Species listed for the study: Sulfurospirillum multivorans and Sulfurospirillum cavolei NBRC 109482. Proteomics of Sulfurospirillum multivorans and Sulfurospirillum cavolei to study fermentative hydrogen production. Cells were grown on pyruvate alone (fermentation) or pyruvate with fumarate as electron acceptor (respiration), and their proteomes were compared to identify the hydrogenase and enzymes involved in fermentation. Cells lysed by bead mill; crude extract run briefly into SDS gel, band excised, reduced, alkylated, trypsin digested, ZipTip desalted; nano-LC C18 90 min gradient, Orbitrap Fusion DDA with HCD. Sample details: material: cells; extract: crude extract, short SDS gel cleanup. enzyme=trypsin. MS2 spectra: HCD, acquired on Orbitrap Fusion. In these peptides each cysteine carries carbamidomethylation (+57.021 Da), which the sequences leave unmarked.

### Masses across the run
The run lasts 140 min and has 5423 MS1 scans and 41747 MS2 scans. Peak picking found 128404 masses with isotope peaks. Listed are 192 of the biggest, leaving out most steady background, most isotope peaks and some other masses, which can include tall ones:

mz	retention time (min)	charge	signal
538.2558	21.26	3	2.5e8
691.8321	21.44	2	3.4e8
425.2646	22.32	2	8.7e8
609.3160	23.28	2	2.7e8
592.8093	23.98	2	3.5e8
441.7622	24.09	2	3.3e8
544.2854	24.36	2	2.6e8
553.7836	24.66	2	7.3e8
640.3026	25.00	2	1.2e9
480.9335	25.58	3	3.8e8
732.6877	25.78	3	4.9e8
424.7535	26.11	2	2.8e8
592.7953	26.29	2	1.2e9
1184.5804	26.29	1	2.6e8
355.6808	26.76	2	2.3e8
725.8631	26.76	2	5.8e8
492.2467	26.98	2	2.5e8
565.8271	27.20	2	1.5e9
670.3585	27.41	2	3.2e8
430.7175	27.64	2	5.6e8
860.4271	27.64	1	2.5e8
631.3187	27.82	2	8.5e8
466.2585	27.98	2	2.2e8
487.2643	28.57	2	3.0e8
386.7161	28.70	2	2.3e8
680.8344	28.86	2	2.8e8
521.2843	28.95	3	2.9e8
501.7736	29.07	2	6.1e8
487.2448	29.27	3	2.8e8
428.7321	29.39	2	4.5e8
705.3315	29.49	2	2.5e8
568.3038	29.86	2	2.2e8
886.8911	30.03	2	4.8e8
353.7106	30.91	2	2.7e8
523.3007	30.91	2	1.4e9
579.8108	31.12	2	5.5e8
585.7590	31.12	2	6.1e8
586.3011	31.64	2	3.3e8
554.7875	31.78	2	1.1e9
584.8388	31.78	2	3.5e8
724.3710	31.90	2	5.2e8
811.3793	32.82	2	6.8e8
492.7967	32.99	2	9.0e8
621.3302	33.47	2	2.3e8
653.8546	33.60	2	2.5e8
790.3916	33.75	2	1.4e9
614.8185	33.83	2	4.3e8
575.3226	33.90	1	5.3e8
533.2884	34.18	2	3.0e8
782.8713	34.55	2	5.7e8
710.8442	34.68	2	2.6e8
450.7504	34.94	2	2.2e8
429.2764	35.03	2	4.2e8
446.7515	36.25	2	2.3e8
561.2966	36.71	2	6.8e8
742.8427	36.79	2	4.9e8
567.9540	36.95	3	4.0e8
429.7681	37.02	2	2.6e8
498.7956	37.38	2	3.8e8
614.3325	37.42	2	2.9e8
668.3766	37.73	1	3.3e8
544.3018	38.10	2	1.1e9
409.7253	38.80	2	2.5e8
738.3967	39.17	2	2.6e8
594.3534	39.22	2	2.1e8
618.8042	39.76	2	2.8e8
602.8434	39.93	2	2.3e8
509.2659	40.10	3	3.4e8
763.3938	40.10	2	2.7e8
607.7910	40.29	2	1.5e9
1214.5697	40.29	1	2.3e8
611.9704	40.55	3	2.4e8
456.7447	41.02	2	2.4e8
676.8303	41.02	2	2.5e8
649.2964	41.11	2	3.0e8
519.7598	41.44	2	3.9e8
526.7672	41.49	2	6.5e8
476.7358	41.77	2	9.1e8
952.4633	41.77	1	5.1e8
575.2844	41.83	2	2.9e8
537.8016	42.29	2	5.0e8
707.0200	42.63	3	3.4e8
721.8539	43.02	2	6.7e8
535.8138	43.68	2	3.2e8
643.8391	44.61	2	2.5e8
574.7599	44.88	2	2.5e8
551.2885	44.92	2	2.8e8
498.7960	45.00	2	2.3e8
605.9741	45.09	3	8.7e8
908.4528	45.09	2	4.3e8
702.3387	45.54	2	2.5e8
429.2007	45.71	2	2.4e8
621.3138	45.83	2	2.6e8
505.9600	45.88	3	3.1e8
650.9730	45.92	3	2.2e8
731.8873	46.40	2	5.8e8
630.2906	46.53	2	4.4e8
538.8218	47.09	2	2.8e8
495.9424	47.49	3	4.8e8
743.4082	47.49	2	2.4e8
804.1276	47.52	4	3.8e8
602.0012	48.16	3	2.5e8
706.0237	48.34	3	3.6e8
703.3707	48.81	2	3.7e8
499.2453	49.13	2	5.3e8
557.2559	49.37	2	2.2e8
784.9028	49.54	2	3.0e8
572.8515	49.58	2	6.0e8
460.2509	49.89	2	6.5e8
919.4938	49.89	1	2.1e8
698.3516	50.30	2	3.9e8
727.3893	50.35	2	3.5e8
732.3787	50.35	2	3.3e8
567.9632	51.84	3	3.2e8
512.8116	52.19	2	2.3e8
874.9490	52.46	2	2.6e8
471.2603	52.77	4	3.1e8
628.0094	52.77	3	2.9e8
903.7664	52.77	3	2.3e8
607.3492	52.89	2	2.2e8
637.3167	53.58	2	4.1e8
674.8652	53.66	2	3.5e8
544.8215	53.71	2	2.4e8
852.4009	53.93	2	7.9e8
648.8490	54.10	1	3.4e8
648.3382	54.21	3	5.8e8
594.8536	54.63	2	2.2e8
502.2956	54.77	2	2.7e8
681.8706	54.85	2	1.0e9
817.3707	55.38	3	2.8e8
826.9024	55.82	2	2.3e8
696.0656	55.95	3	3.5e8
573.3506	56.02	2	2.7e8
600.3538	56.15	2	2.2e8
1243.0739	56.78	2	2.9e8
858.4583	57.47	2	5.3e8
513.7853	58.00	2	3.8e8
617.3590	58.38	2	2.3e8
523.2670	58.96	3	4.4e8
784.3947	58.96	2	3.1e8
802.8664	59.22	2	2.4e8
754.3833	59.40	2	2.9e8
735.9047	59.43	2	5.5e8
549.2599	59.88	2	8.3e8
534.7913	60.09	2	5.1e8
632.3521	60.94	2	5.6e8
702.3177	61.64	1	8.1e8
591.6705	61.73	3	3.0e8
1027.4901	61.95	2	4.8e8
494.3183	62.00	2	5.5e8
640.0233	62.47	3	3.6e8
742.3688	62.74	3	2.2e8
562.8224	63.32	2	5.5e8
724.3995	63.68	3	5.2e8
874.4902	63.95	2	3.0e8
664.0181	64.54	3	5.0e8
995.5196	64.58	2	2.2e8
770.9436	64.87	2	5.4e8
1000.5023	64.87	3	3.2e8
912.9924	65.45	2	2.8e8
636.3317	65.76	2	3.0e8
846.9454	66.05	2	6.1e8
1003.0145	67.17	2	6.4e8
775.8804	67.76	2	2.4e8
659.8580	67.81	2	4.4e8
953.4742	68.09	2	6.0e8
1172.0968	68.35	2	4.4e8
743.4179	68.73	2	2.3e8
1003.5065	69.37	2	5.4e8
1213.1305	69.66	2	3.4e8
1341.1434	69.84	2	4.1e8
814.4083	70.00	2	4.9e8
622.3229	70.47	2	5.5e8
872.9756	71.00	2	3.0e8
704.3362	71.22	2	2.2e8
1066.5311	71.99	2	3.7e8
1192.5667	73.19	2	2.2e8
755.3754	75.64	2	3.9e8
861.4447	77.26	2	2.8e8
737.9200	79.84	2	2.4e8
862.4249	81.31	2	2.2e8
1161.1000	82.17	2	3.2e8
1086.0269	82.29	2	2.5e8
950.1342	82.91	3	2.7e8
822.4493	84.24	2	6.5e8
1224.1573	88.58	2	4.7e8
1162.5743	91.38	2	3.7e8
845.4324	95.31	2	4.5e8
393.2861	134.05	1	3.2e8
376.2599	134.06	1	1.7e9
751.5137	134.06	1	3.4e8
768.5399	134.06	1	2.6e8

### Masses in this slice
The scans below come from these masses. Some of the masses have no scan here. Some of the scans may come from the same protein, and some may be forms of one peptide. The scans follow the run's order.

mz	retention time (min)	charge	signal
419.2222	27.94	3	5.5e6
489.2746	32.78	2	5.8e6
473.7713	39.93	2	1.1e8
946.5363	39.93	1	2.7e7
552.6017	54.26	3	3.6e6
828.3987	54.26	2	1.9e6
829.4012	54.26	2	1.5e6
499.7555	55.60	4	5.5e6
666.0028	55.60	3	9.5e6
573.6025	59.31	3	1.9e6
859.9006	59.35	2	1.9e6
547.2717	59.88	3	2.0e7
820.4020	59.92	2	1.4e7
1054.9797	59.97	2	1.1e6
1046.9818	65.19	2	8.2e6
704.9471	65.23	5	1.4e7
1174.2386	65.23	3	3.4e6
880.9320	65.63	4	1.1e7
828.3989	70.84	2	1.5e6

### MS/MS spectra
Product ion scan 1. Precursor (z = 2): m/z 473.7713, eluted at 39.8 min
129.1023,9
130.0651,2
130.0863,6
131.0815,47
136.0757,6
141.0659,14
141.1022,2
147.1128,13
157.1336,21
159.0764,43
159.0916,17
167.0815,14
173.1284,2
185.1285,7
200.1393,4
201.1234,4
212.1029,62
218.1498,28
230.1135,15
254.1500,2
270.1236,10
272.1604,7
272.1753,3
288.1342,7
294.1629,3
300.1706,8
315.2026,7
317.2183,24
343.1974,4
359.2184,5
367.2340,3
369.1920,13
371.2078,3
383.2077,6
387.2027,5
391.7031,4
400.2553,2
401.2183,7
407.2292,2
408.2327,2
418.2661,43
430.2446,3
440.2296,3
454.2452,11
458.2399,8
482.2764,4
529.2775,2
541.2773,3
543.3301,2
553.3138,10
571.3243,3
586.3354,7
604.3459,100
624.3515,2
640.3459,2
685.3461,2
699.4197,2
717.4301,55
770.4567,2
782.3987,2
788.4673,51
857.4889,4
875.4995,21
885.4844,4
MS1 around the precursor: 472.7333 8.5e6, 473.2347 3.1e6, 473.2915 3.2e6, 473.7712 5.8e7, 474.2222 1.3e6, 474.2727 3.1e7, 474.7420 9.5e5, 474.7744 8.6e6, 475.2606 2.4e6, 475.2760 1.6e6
First choice: ASALWTVAK
Probability: 99%
Ion assignments: 147.1128 y1 | 218.1498 y2 | 317.2183 y3 | 418.2661 y4 | 604.3459 y5 | 717.4301 y6 | 359.2184 y6 2+ | 788.4673 y7 | 875.4995 y8 | 159.0764 b2 | 230.1135 b3 | 343.1974 b4 | 529.2775 b5 | 129.1023 y1-H2O | 130.0863 y1-NH3 | 200.1393 y2-H2O | 201.1234 y2-NH3 | 400.2553 y4-H2O | 586.3354 y5-H2O | 294.1629 y5-NH3 2+ | 699.4197 y6-H2O | 770.4567 y7-H2O | 857.4889 y8-H2O | 141.0659 b2-H2O | 212.1029 b3-H2O | 131.0815 a2 | 315.2026 a4 | 157.1336 int(AL-CO) | 185.1285 int(AL) | 254.1500 int(SAL-H2O) | 270.1236 int(WT-H2O) | 272.1604 int(SAL) | 272.1753 int(LW-CO) | 288.1342 int(WT) | 300.1706 int(LW) | 369.1920 int(WTV-H2O) | 371.2078 int(ALW) | 383.2077 int(LWT-H2O) | 387.2027 int(WTV) | 401.2183 int(LWT) | 458.2399 int(SALW) | 159.0916 imm. W

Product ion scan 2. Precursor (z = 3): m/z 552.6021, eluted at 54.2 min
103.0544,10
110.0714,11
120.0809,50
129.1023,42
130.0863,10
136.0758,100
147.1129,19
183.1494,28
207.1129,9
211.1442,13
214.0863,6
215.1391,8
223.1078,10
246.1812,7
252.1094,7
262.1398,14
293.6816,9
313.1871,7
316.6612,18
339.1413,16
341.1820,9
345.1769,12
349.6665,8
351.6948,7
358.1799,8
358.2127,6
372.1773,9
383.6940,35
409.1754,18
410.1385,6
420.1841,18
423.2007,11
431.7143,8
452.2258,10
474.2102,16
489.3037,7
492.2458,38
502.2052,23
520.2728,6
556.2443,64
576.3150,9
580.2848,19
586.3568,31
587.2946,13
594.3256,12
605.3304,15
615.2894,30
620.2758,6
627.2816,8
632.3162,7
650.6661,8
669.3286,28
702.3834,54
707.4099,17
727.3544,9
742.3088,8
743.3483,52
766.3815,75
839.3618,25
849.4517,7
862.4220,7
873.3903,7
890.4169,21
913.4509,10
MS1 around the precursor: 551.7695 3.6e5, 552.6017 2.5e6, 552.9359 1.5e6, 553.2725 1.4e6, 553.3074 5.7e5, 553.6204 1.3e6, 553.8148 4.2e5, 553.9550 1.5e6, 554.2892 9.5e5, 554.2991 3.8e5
First choice: YSNHIQFPIFM[Oxidation]DK
Probability: 99%
Ion assignments: 147.1129 y1 | 262.1398 y2 | 409.1754 y3 | 556.2443 y4 | 669.3286 y5 | 766.3815 y6 | 383.6940 y6 2+ | 913.4509 y7 | 502.2052 b4 | 615.2894 b5 | 743.3483 b6 | 372.1773 b6 2+ | 890.4169 b7 | 129.1023 y1-H2O | 130.0863 y1-NH3 | 345.1769 y3-CH4SO | 492.2458 y4-CH4SO | 605.3304 y5-CH4SO | 702.3834 y6-CH4SO | 351.6948 y6-CH4SO 2+ | 849.4517 y7-CH4SO | 873.3903 b7-NH3 | 223.1078 a2 | 474.2102 a4 | 587.2946 a5 | 862.4220 a7 | 183.1494 int(PI-CO) | 211.1442 int(PI) | 252.1094 int(NH) | 339.1413 int(SNH) | 358.2127 int(FPI) | 410.1385 int(FM[Oxidation]D) | 452.2258 int(SNHI) | 620.2758 int(PIFM[Oxidation]D) | 110.0714 imm. H | 120.0809 imm. F | 136.0758 imm. Y

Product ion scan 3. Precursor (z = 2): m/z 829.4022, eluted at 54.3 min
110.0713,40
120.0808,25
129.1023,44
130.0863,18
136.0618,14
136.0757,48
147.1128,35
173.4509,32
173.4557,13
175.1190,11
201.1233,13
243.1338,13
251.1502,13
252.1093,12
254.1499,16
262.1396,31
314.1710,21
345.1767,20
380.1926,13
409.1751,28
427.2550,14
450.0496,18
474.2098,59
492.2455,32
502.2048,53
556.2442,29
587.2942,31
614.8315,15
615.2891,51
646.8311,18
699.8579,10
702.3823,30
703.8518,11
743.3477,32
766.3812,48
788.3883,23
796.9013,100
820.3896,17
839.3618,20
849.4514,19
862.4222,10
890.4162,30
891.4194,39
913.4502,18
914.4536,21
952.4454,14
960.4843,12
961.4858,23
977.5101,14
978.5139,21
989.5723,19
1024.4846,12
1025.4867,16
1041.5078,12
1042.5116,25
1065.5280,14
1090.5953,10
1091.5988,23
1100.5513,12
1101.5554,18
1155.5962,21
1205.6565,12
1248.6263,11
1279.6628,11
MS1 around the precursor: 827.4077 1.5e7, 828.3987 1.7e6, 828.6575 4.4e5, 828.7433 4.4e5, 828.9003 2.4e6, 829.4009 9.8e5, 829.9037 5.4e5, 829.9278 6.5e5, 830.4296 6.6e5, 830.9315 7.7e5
First choice: YSNHIQFPIFM[Oxidation]DK isolated at M+2
Probability: 99%
Ion assignments: 147.1128 y1 | 262.1396 y2 | 409.1751 y3 | 556.2442 y4 | 766.3812 y6 | 913.4502 y7 | 1041.5078 y8 | 502.2048 b4 | 615.2891 b5 | 743.3477 b6 | 890.4162 b7 | 1100.5513 b9 | 129.1023 y1-H2O | 130.0863 y1-NH3 | 345.1767 y3-CH4SO | 492.2455 y4-CH4SO | 702.3823 y6-CH4SO | 849.4514 y7-CH4SO | 977.5101 y8-CH4SO | 1024.4846 y8-NH3 | 1090.5953 y9-CH4SO | 474.2098 a4 | 587.2942 a5 | 862.4222 a7 | 110.0713 imm. H | 120.0808 imm. F | 136.0757 imm. Y | 891.4194 b7 isotope | 914.4536 y7 isotope | 978.5139 y8-CH4SO isotope | 1025.4867 y8-NH3 isotope | 1042.5116 y8 isotope | 1091.5988 y9-CH4SO isotope | 1101.5554 b9 isotope

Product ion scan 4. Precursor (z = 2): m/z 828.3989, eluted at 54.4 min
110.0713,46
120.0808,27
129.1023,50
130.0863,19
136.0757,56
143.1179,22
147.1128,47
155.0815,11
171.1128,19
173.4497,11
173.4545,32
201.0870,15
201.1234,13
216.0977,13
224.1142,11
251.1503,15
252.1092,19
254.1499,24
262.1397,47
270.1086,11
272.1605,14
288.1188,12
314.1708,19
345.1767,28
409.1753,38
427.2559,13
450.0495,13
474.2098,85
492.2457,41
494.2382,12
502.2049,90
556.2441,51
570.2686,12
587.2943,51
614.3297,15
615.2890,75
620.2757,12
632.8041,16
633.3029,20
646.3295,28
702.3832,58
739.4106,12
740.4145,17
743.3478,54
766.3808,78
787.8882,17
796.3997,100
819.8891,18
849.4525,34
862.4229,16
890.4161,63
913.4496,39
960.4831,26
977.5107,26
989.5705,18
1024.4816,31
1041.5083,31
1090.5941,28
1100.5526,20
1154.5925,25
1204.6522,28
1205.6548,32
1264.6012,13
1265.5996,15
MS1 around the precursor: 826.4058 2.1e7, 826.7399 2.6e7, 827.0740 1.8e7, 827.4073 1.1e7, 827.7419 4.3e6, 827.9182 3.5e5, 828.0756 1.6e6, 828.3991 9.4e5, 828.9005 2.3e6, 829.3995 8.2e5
Same neutral mass as scan 2, in a different charge state and at about the same time. The peaks in common include scan 2's b6, b7, y1, y2, y3, y4, y6 and y7.
First choice: YSNHIQFPIFM[Oxidation]DK
Probability: 99%
Ion assignments: 147.1128 y1 | 262.1397 y2 | 409.1753 y3 | 556.2441 y4 | 766.3808 y6 | 913.4496 y7 | 1041.5083 y8 | 1154.5925 y9 | 646.3295 y10 2+ | 502.2049 b4 | 615.2890 b5 | 743.3478 b6 | 890.4161 b7 | 494.2382 b8 2+ | 1100.5526 b9 | 129.1023 y1-H2O | 130.0863 y1-NH3 | 345.1767 y3-CH4SO | 492.2457 y4-CH4SO | 702.3832 y6-CH4SO | 849.4525 y7-CH4SO | 977.5107 y8-CH4SO | 1024.4816 y8-NH3 | 1090.5941 y9-CH4SO | 614.3297 y10-CH4SO 2+ | 474.2098 a4 | 587.2943 a5 | 862.4229 a7 | 796.3997 p-CH4SO 2+ | 819.8891 p-NH3 2+ | 224.1142 int(NH-CO) | 251.1503 int(HI) | 252.1092 int(NH) | 620.2757 int(PIFM[Oxidation]D) | 110.0713 imm. H | 120.0808 imm. F | 136.0757 imm. Y

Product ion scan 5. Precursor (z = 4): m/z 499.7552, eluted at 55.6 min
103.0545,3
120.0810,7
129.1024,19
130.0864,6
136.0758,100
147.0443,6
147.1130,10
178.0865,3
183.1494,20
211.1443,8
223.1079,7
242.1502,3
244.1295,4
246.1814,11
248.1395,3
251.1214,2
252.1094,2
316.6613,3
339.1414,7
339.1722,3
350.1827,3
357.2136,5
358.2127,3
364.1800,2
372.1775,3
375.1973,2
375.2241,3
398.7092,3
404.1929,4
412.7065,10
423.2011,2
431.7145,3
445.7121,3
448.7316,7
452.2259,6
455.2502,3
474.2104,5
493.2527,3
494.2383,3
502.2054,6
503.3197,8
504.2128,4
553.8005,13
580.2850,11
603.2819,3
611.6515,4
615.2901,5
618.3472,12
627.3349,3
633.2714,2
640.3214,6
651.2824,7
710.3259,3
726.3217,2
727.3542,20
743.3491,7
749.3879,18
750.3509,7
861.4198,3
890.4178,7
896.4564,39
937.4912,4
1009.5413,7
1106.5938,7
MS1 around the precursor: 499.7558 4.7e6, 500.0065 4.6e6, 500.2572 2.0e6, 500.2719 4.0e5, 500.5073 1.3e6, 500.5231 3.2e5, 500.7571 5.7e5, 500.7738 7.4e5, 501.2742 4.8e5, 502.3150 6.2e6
Compared with scan 2, the neutral mass is about 340.21 Da heavier. Shared peaks include that scan's b4, b5, b6, b6 2+, b7 and y1. Shifted by that mass, divided by the ion's charge: that scan's y3 to 749.3879 (y6 here), y4 to 896.4564 (y7 here), y5 to 1009.5413 (y8 here), y6 to 1106.5938 (y9 here), y6 2+ to 553.8005 (y9 2+ here).
First choice: YSNHIQFPIFMDKEVK
Probability: 99%
Ion assignments: 147.1130 y1 | 246.1814 y2 | 375.2241 y3 | 503.3197 y4 | 618.3472 y5 | 749.3879 y6 | 375.1973 y6 2+ | 896.4564 y7 | 448.7316 y7 2+ | 1009.5413 y8 | 1106.5938 y9 | 553.8005 y9 2+ | 627.3349 y10 2+ | 611.6515 y15 3+ | 502.2054 b4 | 615.2901 b5 | 743.3491 b6 | 372.1775 b6 2+ | 890.4178 b7 | 445.7121 b7 2+ | 494.2383 b8 2+ | 129.1024 y1-H2O | 130.0864 y1-NH3 | 357.2136 y3-H2O | 726.3217 b6-NH3 | 223.1079 a2 | 474.2104 a4 | 183.1494 int(PI-CO) | 211.1443 int(PI) | 242.1502 int(IQ) | 244.1295 int(DK) | 252.1094 int(NH) | 339.1414 int(SNH) | 358.2127 int(FPI) | 452.2259 int(SNHI) | 493.2527 int(NHIQ) | 504.2128 int(MDKE) | 120.0810 imm. F | 136.0758 imm. Y

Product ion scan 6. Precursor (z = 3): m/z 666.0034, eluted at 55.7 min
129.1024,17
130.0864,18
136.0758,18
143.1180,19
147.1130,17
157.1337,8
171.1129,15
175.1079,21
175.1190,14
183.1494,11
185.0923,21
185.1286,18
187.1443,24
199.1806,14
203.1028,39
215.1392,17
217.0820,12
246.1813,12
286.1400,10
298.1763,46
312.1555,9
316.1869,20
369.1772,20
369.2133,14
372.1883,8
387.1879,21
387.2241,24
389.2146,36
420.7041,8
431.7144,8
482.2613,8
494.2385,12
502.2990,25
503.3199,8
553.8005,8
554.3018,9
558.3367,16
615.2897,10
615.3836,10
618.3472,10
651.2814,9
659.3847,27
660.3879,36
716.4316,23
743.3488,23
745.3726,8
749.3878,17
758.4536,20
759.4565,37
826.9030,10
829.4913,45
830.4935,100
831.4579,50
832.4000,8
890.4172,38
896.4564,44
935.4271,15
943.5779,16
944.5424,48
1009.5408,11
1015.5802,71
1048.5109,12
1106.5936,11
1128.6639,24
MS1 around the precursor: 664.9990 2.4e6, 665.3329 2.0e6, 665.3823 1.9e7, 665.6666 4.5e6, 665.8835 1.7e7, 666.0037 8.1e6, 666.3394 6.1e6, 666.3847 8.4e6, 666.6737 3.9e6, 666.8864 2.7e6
Same neutral mass as scan 5, in a different charge state and at about the same time. Shared peaks include that scan's y2, y4, y5, y6, y7, y8, y9 and y9 2+.
First choice: YSNHIQFPIFMDKEVK
Probability: 99%
Ion assignments: 147.1130 y1 | 246.1813 y2 | 503.3199 y4 | 618.3472 y5 | 749.3878 y6 | 896.4564 y7 | 1009.5408 y8 | 1106.5936 y9 | 553.8005 y9 2+ | 615.2897 b5 | 743.3488 b6 | 890.4172 b7 | 494.2385 b8 2+ | 129.1024 y1-H2O | 130.0864 y1-NH3 | 136.0758 imm. Y | 554.3018 y9 2+ isotope
Likely also present: TTIALDTIINQK (2+), giving 203.1028 b2 | 316.1869 b3 | 387.2241 b4 | 389.2146 y3 | 502.2990 y4 | 615.3836 y5 | 716.4316 y6 | 831.4579 y7 | 944.5424 y8 | 1015.5802 y9 | 1128.6639 y10

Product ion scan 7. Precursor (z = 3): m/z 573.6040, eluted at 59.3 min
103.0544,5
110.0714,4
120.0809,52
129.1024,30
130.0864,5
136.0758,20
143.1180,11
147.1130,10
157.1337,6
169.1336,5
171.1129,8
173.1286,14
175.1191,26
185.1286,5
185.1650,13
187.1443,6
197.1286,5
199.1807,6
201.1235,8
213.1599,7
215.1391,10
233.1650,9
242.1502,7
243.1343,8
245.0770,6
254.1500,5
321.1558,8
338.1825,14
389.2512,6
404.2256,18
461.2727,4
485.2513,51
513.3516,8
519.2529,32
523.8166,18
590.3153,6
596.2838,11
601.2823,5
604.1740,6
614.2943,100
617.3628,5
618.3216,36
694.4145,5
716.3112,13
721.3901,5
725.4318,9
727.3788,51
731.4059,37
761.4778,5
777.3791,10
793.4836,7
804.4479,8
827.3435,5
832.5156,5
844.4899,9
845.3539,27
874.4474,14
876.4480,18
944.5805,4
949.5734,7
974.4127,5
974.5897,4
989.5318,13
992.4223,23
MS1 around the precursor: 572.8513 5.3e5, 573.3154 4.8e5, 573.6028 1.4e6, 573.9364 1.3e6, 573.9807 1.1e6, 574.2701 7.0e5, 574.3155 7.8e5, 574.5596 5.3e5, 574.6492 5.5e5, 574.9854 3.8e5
First choice: LKDDEDEFLEFYR
Probability: 99%
Ion assignments: 175.1191 y1 | 338.1825 y2 | 485.2513 y3 | 614.2943 y4 | 727.3788 y5 | 874.4474 y6 | 601.2823 b5 | 716.3112 b6 | 845.3539 b7 | 992.4223 b8 | 321.1558 y2-NH3 | 596.2838 y4-H2O | 827.3435 b7-H2O | 974.4127 b8-H2O | 215.1391 int(LE-CO) | 243.1343 int(LE) | 245.0770 int(DE) | 120.0809 imm. F | 136.0758 imm. Y

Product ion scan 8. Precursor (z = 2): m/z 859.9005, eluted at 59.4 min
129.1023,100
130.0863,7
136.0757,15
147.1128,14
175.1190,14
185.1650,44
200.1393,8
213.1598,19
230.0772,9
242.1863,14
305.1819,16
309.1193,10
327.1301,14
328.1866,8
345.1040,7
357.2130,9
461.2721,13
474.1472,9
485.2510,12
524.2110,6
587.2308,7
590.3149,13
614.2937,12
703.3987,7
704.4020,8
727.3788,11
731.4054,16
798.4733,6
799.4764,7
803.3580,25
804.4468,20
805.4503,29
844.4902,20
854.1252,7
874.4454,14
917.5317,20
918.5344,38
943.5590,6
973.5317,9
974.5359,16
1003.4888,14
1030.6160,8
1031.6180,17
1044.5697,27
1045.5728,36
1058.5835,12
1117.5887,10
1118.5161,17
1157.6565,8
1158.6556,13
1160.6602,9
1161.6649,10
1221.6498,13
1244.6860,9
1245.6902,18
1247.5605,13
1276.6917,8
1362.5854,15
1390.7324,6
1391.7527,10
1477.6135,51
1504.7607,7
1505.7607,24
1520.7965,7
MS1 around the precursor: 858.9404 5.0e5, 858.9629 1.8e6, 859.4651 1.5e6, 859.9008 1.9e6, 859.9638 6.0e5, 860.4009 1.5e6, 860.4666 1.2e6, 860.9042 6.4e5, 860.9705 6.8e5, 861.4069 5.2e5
The same neutral mass as scan 7, in a different charge state and at about the same time. The peaks in common include that scan's y1, y3, y4, y5 and y6.
First choice: LKDDEDEFLEFYR
Probability: 99%
Ion assignments: 175.1190 y1 | 485.2510 y3 | 614.2937 y4 | 727.3788 y5 | 874.4454 y6 | 1003.4888 y7 | 1118.5161 y8 | 1247.5605 y9 | 1362.5854 y10 | 1477.6135 y11 | 803.3580 y12 2+ | 242.1863 b2 | 357.2130 b3 | 136.0757 imm. Y

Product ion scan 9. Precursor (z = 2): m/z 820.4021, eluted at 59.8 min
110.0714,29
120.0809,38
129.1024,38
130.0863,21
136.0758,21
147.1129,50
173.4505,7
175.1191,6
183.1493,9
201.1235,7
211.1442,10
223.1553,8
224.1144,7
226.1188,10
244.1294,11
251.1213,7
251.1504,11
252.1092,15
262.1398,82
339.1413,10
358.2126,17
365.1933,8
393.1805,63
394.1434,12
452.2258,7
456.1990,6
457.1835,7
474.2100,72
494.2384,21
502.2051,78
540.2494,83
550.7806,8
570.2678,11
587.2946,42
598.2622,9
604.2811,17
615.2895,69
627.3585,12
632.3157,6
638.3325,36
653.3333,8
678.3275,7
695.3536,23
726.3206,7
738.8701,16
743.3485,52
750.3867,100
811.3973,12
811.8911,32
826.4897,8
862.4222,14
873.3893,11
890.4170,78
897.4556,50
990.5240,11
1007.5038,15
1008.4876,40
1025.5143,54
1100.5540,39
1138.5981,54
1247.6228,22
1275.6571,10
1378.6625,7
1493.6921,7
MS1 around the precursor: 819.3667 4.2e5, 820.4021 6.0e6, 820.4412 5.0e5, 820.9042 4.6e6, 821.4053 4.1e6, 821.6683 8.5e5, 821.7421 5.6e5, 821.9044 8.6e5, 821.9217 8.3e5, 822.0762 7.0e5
Against scan 4, this peptide measures about 15.99 Da lighter. Recurring here: that scan's b4, b5, b6, b7, b8 2+, b9, y1 and y2. Shifted by that mass: scan 4's y3 to 393.1805, y4 to 540.2494, y6 to 750.3867, y7 to 897.4556, y8 to 1025.5143.
First choice: YSNHIQFPIFMDK
Probability: 99%
Ion assignments: 147.1129 y1 | 262.1398 y2 | 393.1805 y3 | 540.2494 y4 | 653.3333 y5 | 750.3867 y6 | 897.4556 y7 | 1025.5143 y8 | 1138.5981 y9 | 1275.6571 y10 | 638.3325 y10 2+ | 695.3536 y11 2+ | 738.8701 y12 2+ | 502.2051 b4 | 615.2895 b5 | 743.3485 b6 | 890.4170 b7 | 494.2384 b8 2+ | 1100.5540 b9 | 550.7806 b9 2+ | 1247.6228 b10 | 1378.6625 b11 | 1493.6921 b12 | 129.1024 y1-H2O | 130.0863 y1-NH3 | 244.1294 y2-H2O | 1007.5038 y8-H2O | 1008.4876 y8-NH3 | 598.2622 b5-NH3 | 726.3206 b6-NH3 | 873.3893 b7-NH3 | 474.2100 a4 | 587.2946 a5 | 862.4222 a7 | 811.3973 p-H2O 2+ | 811.8911 p-NH3 2+ | 183.1493 int(PI-CO) | 211.1442 int(PI) | 223.1553 int(HI-CO) | 224.1144 int(NH-CO) | 251.1504 int(HI) | 252.1092 int(NH) | 339.1413 int(SNH) | 358.2126 int(FPI) | 365.1933 int(NHI) | 394.1434 int(FMD) | 452.2258 int(SNHI) | 604.2811 int(PIFMD) | 110.0714 imm. H | 120.0809 imm. F | 136.0758 imm. Y

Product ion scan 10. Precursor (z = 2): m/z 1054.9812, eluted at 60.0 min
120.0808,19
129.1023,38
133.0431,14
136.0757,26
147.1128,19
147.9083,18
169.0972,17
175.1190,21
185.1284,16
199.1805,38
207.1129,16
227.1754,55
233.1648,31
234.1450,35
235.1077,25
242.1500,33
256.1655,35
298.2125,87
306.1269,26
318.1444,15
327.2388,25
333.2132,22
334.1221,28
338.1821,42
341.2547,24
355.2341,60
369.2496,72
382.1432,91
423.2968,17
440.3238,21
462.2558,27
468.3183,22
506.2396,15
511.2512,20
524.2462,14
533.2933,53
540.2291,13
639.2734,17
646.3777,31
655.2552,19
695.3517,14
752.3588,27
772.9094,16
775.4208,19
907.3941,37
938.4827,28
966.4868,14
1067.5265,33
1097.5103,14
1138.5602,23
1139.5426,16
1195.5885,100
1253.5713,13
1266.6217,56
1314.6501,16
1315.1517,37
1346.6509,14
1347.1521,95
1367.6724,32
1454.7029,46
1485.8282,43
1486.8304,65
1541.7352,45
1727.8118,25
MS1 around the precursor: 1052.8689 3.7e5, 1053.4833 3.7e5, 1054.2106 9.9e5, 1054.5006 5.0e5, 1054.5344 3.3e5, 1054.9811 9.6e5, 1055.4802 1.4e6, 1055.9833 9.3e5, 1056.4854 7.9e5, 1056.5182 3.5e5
First choice: AYM[Oxidation]WSSTAGAEYEIAEVSK
Probability: 99%
Ion assignments: 147.1128 y1 | 234.1450 y2 | 333.2132 y3 | 462.2558 y4 | 533.2933 y5 | 646.3777 y6 | 775.4208 y7 | 938.4827 y8 | 1067.5265 y9 | 1138.5602 y10 | 1195.5885 y11 | 1266.6217 y12 | 1367.6724 y13 | 1454.7029 y14 | 1541.7352 y15 | 1727.8118 y16 | 235.1077 b2 | 382.1432 b3 | 655.2552 b5 | 129.1023 y1-H2O | 318.1444 b3-CH4SO | 207.1129 a2 | 136.0757 imm. Y
Likely also present: LLAAVPAINDM[Oxidation]ATIKGEQISSIGSQEMNNK (3+), giving 227.1754 b2 | 298.2125 b3 | 369.2496 b4 | 468.3183 b5 | 506.2396 y4 | 907.3941 y8

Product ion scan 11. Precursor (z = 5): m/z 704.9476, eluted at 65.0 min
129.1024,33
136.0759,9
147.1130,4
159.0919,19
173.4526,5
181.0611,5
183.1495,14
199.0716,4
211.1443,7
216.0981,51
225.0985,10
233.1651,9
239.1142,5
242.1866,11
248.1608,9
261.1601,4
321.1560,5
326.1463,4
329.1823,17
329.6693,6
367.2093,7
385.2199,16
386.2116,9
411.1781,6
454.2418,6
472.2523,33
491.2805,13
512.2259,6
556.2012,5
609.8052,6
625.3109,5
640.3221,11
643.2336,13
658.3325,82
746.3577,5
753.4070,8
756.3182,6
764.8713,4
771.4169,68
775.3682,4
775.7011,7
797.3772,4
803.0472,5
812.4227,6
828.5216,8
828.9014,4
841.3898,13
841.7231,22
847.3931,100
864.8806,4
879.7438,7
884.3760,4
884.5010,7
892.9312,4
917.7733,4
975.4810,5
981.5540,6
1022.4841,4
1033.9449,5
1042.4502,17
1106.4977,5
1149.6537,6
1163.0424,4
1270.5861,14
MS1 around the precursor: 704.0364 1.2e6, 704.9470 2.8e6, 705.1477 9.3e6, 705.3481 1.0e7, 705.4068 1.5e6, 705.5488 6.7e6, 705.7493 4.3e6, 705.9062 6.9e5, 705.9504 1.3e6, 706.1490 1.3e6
First choice: SQIKPEEYKDFYQQISHDSTDPLLWSHTK
Probability: 99%
Ion assignments: 147.1130 y1 | 248.1608 y2 | 385.2199 y3 | 472.2523 y4 | 658.3325 y5 | 329.6693 y5 2+ | 771.4169 y6 | 386.2116 y6 2+ | 884.5010 y7 | 981.5540 y8 | 491.2805 y8 2+ | 216.0981 b2 | 329.1823 b3 | 812.4227 b7 | 975.4810 b8 | 609.8052 b10 2+ | 764.8713 b12 2+ | 828.9014 b13 2+ | 892.9312 b14 2+ | 746.3577 b18 3+ | 775.3682 b19 3+ | 1270.5861 b21 2+ | 847.3931 b21 3+ | 879.7438 b22 3+ | 129.1024 y1-H2O | 367.2093 y3-H2O | 454.2418 y4-H2O | 640.3221 y5-H2O | 321.1560 y5-NH3 2+ | 753.4070 y6-H2O | 199.0716 b2-NH3 | 183.1495 int(PL-CO) | 211.1443 int(PL) | 225.0985 int(SH) | 239.1142 int(HT) | 242.1866 int(IK) | 326.1463 int(SHT) | 411.1781 int(WSH) | 512.2259 int(WSHT) | 136.0759 imm. Y | 159.0919 imm. W | 775.7011 b19 3+ isotope

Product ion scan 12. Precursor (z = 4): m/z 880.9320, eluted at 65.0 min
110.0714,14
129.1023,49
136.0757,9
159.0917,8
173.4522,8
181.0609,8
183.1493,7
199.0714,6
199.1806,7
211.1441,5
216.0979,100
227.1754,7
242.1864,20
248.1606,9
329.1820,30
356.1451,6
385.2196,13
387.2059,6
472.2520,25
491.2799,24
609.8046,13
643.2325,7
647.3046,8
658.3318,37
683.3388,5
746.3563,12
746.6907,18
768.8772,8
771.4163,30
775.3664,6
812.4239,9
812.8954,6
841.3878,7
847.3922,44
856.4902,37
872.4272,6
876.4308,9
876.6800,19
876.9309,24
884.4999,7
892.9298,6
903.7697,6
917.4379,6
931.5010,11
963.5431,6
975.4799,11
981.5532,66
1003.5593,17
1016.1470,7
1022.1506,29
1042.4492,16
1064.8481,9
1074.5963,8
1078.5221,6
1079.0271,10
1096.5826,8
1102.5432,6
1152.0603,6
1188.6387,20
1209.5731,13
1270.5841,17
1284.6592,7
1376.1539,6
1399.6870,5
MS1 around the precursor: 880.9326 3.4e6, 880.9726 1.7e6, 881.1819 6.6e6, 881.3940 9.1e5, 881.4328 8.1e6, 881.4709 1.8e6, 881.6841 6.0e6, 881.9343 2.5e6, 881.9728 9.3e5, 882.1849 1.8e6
Same neutral mass as scan 11, in a different charge state and at about the same time. Shared peaks include that scan's y2, y3, y4, y5, y6, y7, y8 and y8 2+.
First choice: SQIKPEEYKDFYQQISHDSTDPLLWSHTK
Probability: 99%
Ion assignments: 248.1606 y2 | 385.2196 y3 | 472.2520 y4 | 658.3318 y5 | 771.4163 y6 | 884.4999 y7 | 981.5532 y8 | 491.2799 y8 2+ | 1096.5826 y9 | 1284.6592 y11 | 1399.6870 y12 | 768.8772 y13 2+ | 1078.5221 y18 2+ | 1152.0603 y19 2+ | 1209.5731 y20 2+ | 903.7697 y22 3+ | 1022.1506 y25 3+ | 1064.8481 y26 3+ | 1102.5432 y27 3+ | 216.0979 b2 | 329.1820 b3 | 812.4239 b7 | 975.4799 b8 | 609.8046 b10 2+ | 683.3388 b11 2+ | 892.9298 b14 2+ | 746.3563 b18 3+ | 775.3664 b19 3+ | 1270.5841 b21 2+ | 847.3922 b21 3+ | 917.4379 b23 3+ | 129.1023 y1-H2O | 963.5431 y8-H2O | 199.0714 b2-NH3 | 876.4308 p-H2O 4+ | 876.6800 p-NH3 4+ | 183.1493 int(PL-CO) | 211.1441 int(PL) | 242.1864 int(IK) | 356.1451 int(PEE) | 647.3046 int(PEEYK) | 110.0714 imm. H | 136.0757 imm. Y | 159.0917 imm. W | 746.6907 b18 3+ isotope | 876.9309 p-NH3 4+ isotope | 1079.0271 y18 2+ isotope
Likely also present: IICSVNAFPSVAEVVR (2+), giving 227.1754 b2 | 387.2059 b3 | 856.4902 y8 | 1003.5593 y9 | 1074.5963 y10 | 1188.6387 y11

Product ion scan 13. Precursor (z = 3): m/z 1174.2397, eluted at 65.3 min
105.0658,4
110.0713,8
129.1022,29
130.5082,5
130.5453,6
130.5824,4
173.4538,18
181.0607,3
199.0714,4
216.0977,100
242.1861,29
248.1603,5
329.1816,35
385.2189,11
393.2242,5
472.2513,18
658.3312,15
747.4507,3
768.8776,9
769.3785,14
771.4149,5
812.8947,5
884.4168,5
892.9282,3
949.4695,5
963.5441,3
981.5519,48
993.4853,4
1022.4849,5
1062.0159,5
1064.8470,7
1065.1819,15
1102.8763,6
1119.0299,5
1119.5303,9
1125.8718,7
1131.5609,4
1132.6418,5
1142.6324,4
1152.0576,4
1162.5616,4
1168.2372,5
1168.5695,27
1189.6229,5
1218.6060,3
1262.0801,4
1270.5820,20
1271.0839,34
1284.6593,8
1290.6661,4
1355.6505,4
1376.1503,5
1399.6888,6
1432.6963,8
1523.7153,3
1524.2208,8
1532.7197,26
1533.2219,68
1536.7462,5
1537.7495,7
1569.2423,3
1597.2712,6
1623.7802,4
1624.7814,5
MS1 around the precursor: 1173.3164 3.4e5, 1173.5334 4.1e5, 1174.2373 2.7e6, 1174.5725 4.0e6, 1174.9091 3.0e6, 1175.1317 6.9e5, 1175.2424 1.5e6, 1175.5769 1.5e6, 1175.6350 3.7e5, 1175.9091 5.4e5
Same neutral mass as scan 12, at another charge and at about the same time. The peaks in common include scan 12's y5, y6, y8, y11, y12, y13 2+, y19 2+ and y26 3+.
First choice: SQIKPEEYKDFYQQISHDSTDPLLWSHTK
Probability: 99%
Ion assignments: 248.1603 y2 | 385.2189 y3 | 472.2513 y4 | 658.3312 y5 | 771.4149 y6 | 981.5519 y8 | 1284.6593 y11 | 1399.6888 y12 | 1536.7462 y13 | 768.8776 y13 2+ | 1623.7802 y14 | 1152.0576 y19 2+ | 1532.7197 y25 2+ | 1064.8470 y26 3+ | 216.0977 b2 | 329.1816 b3 | 1218.6060 b10 | 892.9282 b14 2+ | 949.4695 b15 2+ | 1119.0299 b18 2+ | 1270.5820 b21 2+ | 129.1022 y1-H2O | 963.5441 y8-H2O | 1523.7153 y25-H2O 2+ | 199.0714 b2-NH3 | 884.4168 b14-NH3 2+ | 1262.0801 b21-NH3 2+ | 1168.2372 p-H2O 3+ | 1168.5695 p-NH3 3+ | 242.1861 int(IK) | 110.0713 imm. H | 769.3785 y13 2+ isotope | 1065.1819 y26 3+ isotope | 1119.5303 b18 2+ isotope | 1271.0839 b21 2+ isotope | 1524.2208 y25-H2O 2+ isotope | 1533.2219 y25 2+ isotope | 1537.7495 y13 isotope | 1624.7814 y14 isotope

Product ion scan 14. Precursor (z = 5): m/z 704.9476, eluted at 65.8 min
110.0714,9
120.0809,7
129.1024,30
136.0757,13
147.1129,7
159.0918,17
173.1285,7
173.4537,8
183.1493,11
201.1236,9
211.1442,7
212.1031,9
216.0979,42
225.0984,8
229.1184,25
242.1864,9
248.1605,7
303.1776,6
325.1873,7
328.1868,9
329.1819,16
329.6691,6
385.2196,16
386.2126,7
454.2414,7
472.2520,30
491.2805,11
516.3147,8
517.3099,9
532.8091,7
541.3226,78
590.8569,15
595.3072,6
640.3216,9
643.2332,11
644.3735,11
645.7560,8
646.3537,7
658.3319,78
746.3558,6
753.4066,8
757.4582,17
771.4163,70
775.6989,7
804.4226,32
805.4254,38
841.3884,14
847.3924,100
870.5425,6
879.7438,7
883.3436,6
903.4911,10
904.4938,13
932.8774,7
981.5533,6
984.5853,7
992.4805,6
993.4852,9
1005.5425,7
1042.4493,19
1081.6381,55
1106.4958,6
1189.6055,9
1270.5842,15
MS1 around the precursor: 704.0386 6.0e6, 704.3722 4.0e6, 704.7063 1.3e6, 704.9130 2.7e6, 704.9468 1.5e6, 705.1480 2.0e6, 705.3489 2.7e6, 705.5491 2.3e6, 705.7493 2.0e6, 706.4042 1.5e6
The same precursor as scan 11. Shared peaks include scan 11's y3, y4, y5, y5 2+, y6, y6 2+, y8 and y8 2+.
First choice: SQIKPEEYKDFYQQISHDSTDPLLWSHTK
Probability: 90%
Ion assignments: 147.1129 y1 | 248.1605 y2 | 385.2196 y3 | 472.2520 y4 | 658.3319 y5 | 329.6691 y5 2+ | 771.4163 y6 | 386.2126 y6 2+ | 981.5533 y8 | 491.2805 y8 2+ | 216.0979 b2 | 329.1819 b3 | 746.3558 b18 3+ | 1270.5842 b21 2+ | 847.3924 b21 3+ | 879.7438 b22 3+ | 129.1024 y1-H2O | 454.2414 y4-H2O | 640.3216 y5-H2O | 753.4066 y6-H2O | 173.1285 int(IS-CO) | 183.1493 int(PL-CO) | 201.1236 int(IS) | 211.1442 int(PL) | 225.0984 int(SH) | 242.1864 int(IK) | 110.0714 imm. H | 120.0809 imm. F | 136.0757 imm. Y | 159.0918 imm. W
Likely also present: DNGILHLDNLTVTGETIGAR (3+), giving 303.1776 y3 | 517.3099 y5 | 646.3537 y6 | 804.4226 y8 | 903.4911 y9 | 992.4805 b9

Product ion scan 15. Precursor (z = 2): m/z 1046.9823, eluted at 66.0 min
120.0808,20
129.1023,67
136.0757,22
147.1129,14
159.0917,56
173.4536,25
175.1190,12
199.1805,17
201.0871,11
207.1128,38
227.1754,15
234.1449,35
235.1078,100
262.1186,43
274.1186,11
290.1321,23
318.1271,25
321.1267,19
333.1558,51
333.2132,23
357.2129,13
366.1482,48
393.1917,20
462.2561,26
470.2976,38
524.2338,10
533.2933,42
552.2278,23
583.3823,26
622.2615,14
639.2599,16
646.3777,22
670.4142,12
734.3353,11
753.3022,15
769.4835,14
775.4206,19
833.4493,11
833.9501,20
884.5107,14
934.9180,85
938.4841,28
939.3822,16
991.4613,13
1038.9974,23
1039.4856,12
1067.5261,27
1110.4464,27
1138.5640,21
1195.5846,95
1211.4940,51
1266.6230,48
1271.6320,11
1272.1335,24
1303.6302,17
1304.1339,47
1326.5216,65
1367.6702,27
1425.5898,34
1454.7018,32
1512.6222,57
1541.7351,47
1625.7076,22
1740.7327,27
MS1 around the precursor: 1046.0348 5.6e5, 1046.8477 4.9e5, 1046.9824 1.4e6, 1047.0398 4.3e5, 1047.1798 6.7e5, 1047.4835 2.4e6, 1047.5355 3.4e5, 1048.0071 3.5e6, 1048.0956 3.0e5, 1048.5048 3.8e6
Against scan 10, this peptide measures about 16.00 Da lighter. The peaks in common include scan 10's y8, y9, y10, y11, y12, y13, y14 and y15. Shifted by that mass: that scan's b3 to 366.1482, b5 to 639.2599.
First choice: AYMWSSTAGAEYEIAEVSK
Probability: 99%
Ion assignments: 147.1129 y1 | 234.1449 y2 | 333.2132 y3 | 462.2561 y4 | 533.2933 y5 | 646.3777 y6 | 775.4206 y7 | 938.4841 y8 | 1067.5261 y9 | 1138.5640 y10 | 1195.5846 y11 | 1266.6230 y12 | 1367.6702 y13 | 1454.7018 y14 | 1541.7351 y15 | 235.1078 b2 | 366.1482 b3 | 552.2278 b4 | 639.2599 b5 | 129.1023 y1-H2O | 207.1128 a2 | 524.2338 a4 | 201.0871 int(AE) | 274.1186 int(WS) | 290.1321 int(MW-CO) | 318.1271 int(MW) | 136.0757 imm. Y | 159.0917 imm. W

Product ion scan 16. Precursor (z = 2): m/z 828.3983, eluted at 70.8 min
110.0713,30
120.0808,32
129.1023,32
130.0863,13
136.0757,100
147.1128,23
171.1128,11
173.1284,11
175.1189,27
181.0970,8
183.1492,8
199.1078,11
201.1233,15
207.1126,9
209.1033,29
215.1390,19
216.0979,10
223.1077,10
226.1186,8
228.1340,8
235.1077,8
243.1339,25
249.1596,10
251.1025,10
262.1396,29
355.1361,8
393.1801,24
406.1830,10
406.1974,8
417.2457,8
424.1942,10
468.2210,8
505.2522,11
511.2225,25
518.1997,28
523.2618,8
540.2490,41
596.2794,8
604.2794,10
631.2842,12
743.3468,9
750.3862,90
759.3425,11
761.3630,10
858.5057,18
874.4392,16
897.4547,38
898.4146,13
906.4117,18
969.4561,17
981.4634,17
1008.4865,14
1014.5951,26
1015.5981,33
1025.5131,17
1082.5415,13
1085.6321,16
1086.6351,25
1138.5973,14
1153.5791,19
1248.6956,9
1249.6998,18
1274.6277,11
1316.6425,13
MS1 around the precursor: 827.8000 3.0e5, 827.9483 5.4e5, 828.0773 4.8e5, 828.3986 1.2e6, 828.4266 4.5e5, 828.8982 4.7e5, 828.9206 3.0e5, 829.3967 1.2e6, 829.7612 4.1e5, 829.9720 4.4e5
Against scan 9, this peptide measures about 15.99 Da heavier. The peaks in common include scan 9's y1, y2, y3, y4, y6, y7, y8 and y9. Moved by the same mass: scan 9's b4 to 518.1997, b5 to 631.2842, b6 to 759.3425, b7 to 906.4117.
First choice: YSNH[Oxidation]IQFPIFMDK
Probability: 75%
Ion assignments: 147.1128 y1 | 262.1396 y2 | 393.1801 y3 | 540.2490 y4 | 750.3862 y6 | 897.4547 y7 | 1025.5131 y8 | 1138.5973 y9 | 251.1025 b2 | 518.1997 b4 | 631.2842 b5 | 759.3425 b6 | 906.4117 b7 | 129.1023 y1-H2O | 130.0863 y1-NH3 | 1008.4865 y8-NH3 | 1274.6277 y10-NH3 | 223.1077 a2 | 355.1361 int(SNH[Oxidation]) | 468.2210 int(SNH[Oxidation]I) | 604.2794 int(PIFMD) | 110.0713 imm. H | 120.0808 imm. F | 136.0757 imm. Y

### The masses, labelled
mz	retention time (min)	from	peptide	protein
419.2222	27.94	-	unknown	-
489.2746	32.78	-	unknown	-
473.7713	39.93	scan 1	ASALWTVAK	htpG
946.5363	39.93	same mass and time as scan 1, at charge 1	ASALWTVAK	htpG
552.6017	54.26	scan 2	YSNHIQFPIFM[Oxidation]DK	htpG
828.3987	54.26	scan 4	YSNHIQFPIFM[Oxidation]DK	htpG
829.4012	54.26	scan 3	YSNHIQFPIFM[Oxidation]DK isolated at M+2	htpG
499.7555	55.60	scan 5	YSNHIQFPIFMDKEVK	htpG
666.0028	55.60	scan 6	YSNHIQFPIFMDKEVK	htpG
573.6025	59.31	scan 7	LKDDEDEFLEFYR	htpG
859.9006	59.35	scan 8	LKDDEDEFLEFYR	htpG
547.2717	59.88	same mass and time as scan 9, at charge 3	YSNHIQFPIFMDK	htpG
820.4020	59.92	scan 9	YSNHIQFPIFMDK	htpG
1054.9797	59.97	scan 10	AYM[Oxidation]WSSTAGAEYEIAEVSK	htpG
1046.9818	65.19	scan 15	AYMWSSTAGAEYEIAEVSK	htpG
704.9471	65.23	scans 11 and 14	SQIKPEEYKDFYQQISHDSTDPLLWSHTK	htpG
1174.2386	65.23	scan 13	SQIKPEEYKDFYQQISHDSTDPLLWSHTK	htpG
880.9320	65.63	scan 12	SQIKPEEYKDFYQQISHDSTDPLLWSHTK	htpG
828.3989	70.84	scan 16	YSNH[Oxidation]IQFPIFMDK (uncertain)	htpG, if the peptide is right

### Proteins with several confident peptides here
- Scans 1, 2, 3, 4, 5, 6, 7, 8, 9, 10, 11, 12, 13, 14 and 15: 6 peptides of Chaperone protein HtpG (htpG, A0AA86AMI3). These scans cover residues 146-164, 175-187, 195-210 and 231-268 of its 623 residues. Scan 16 may belong here too.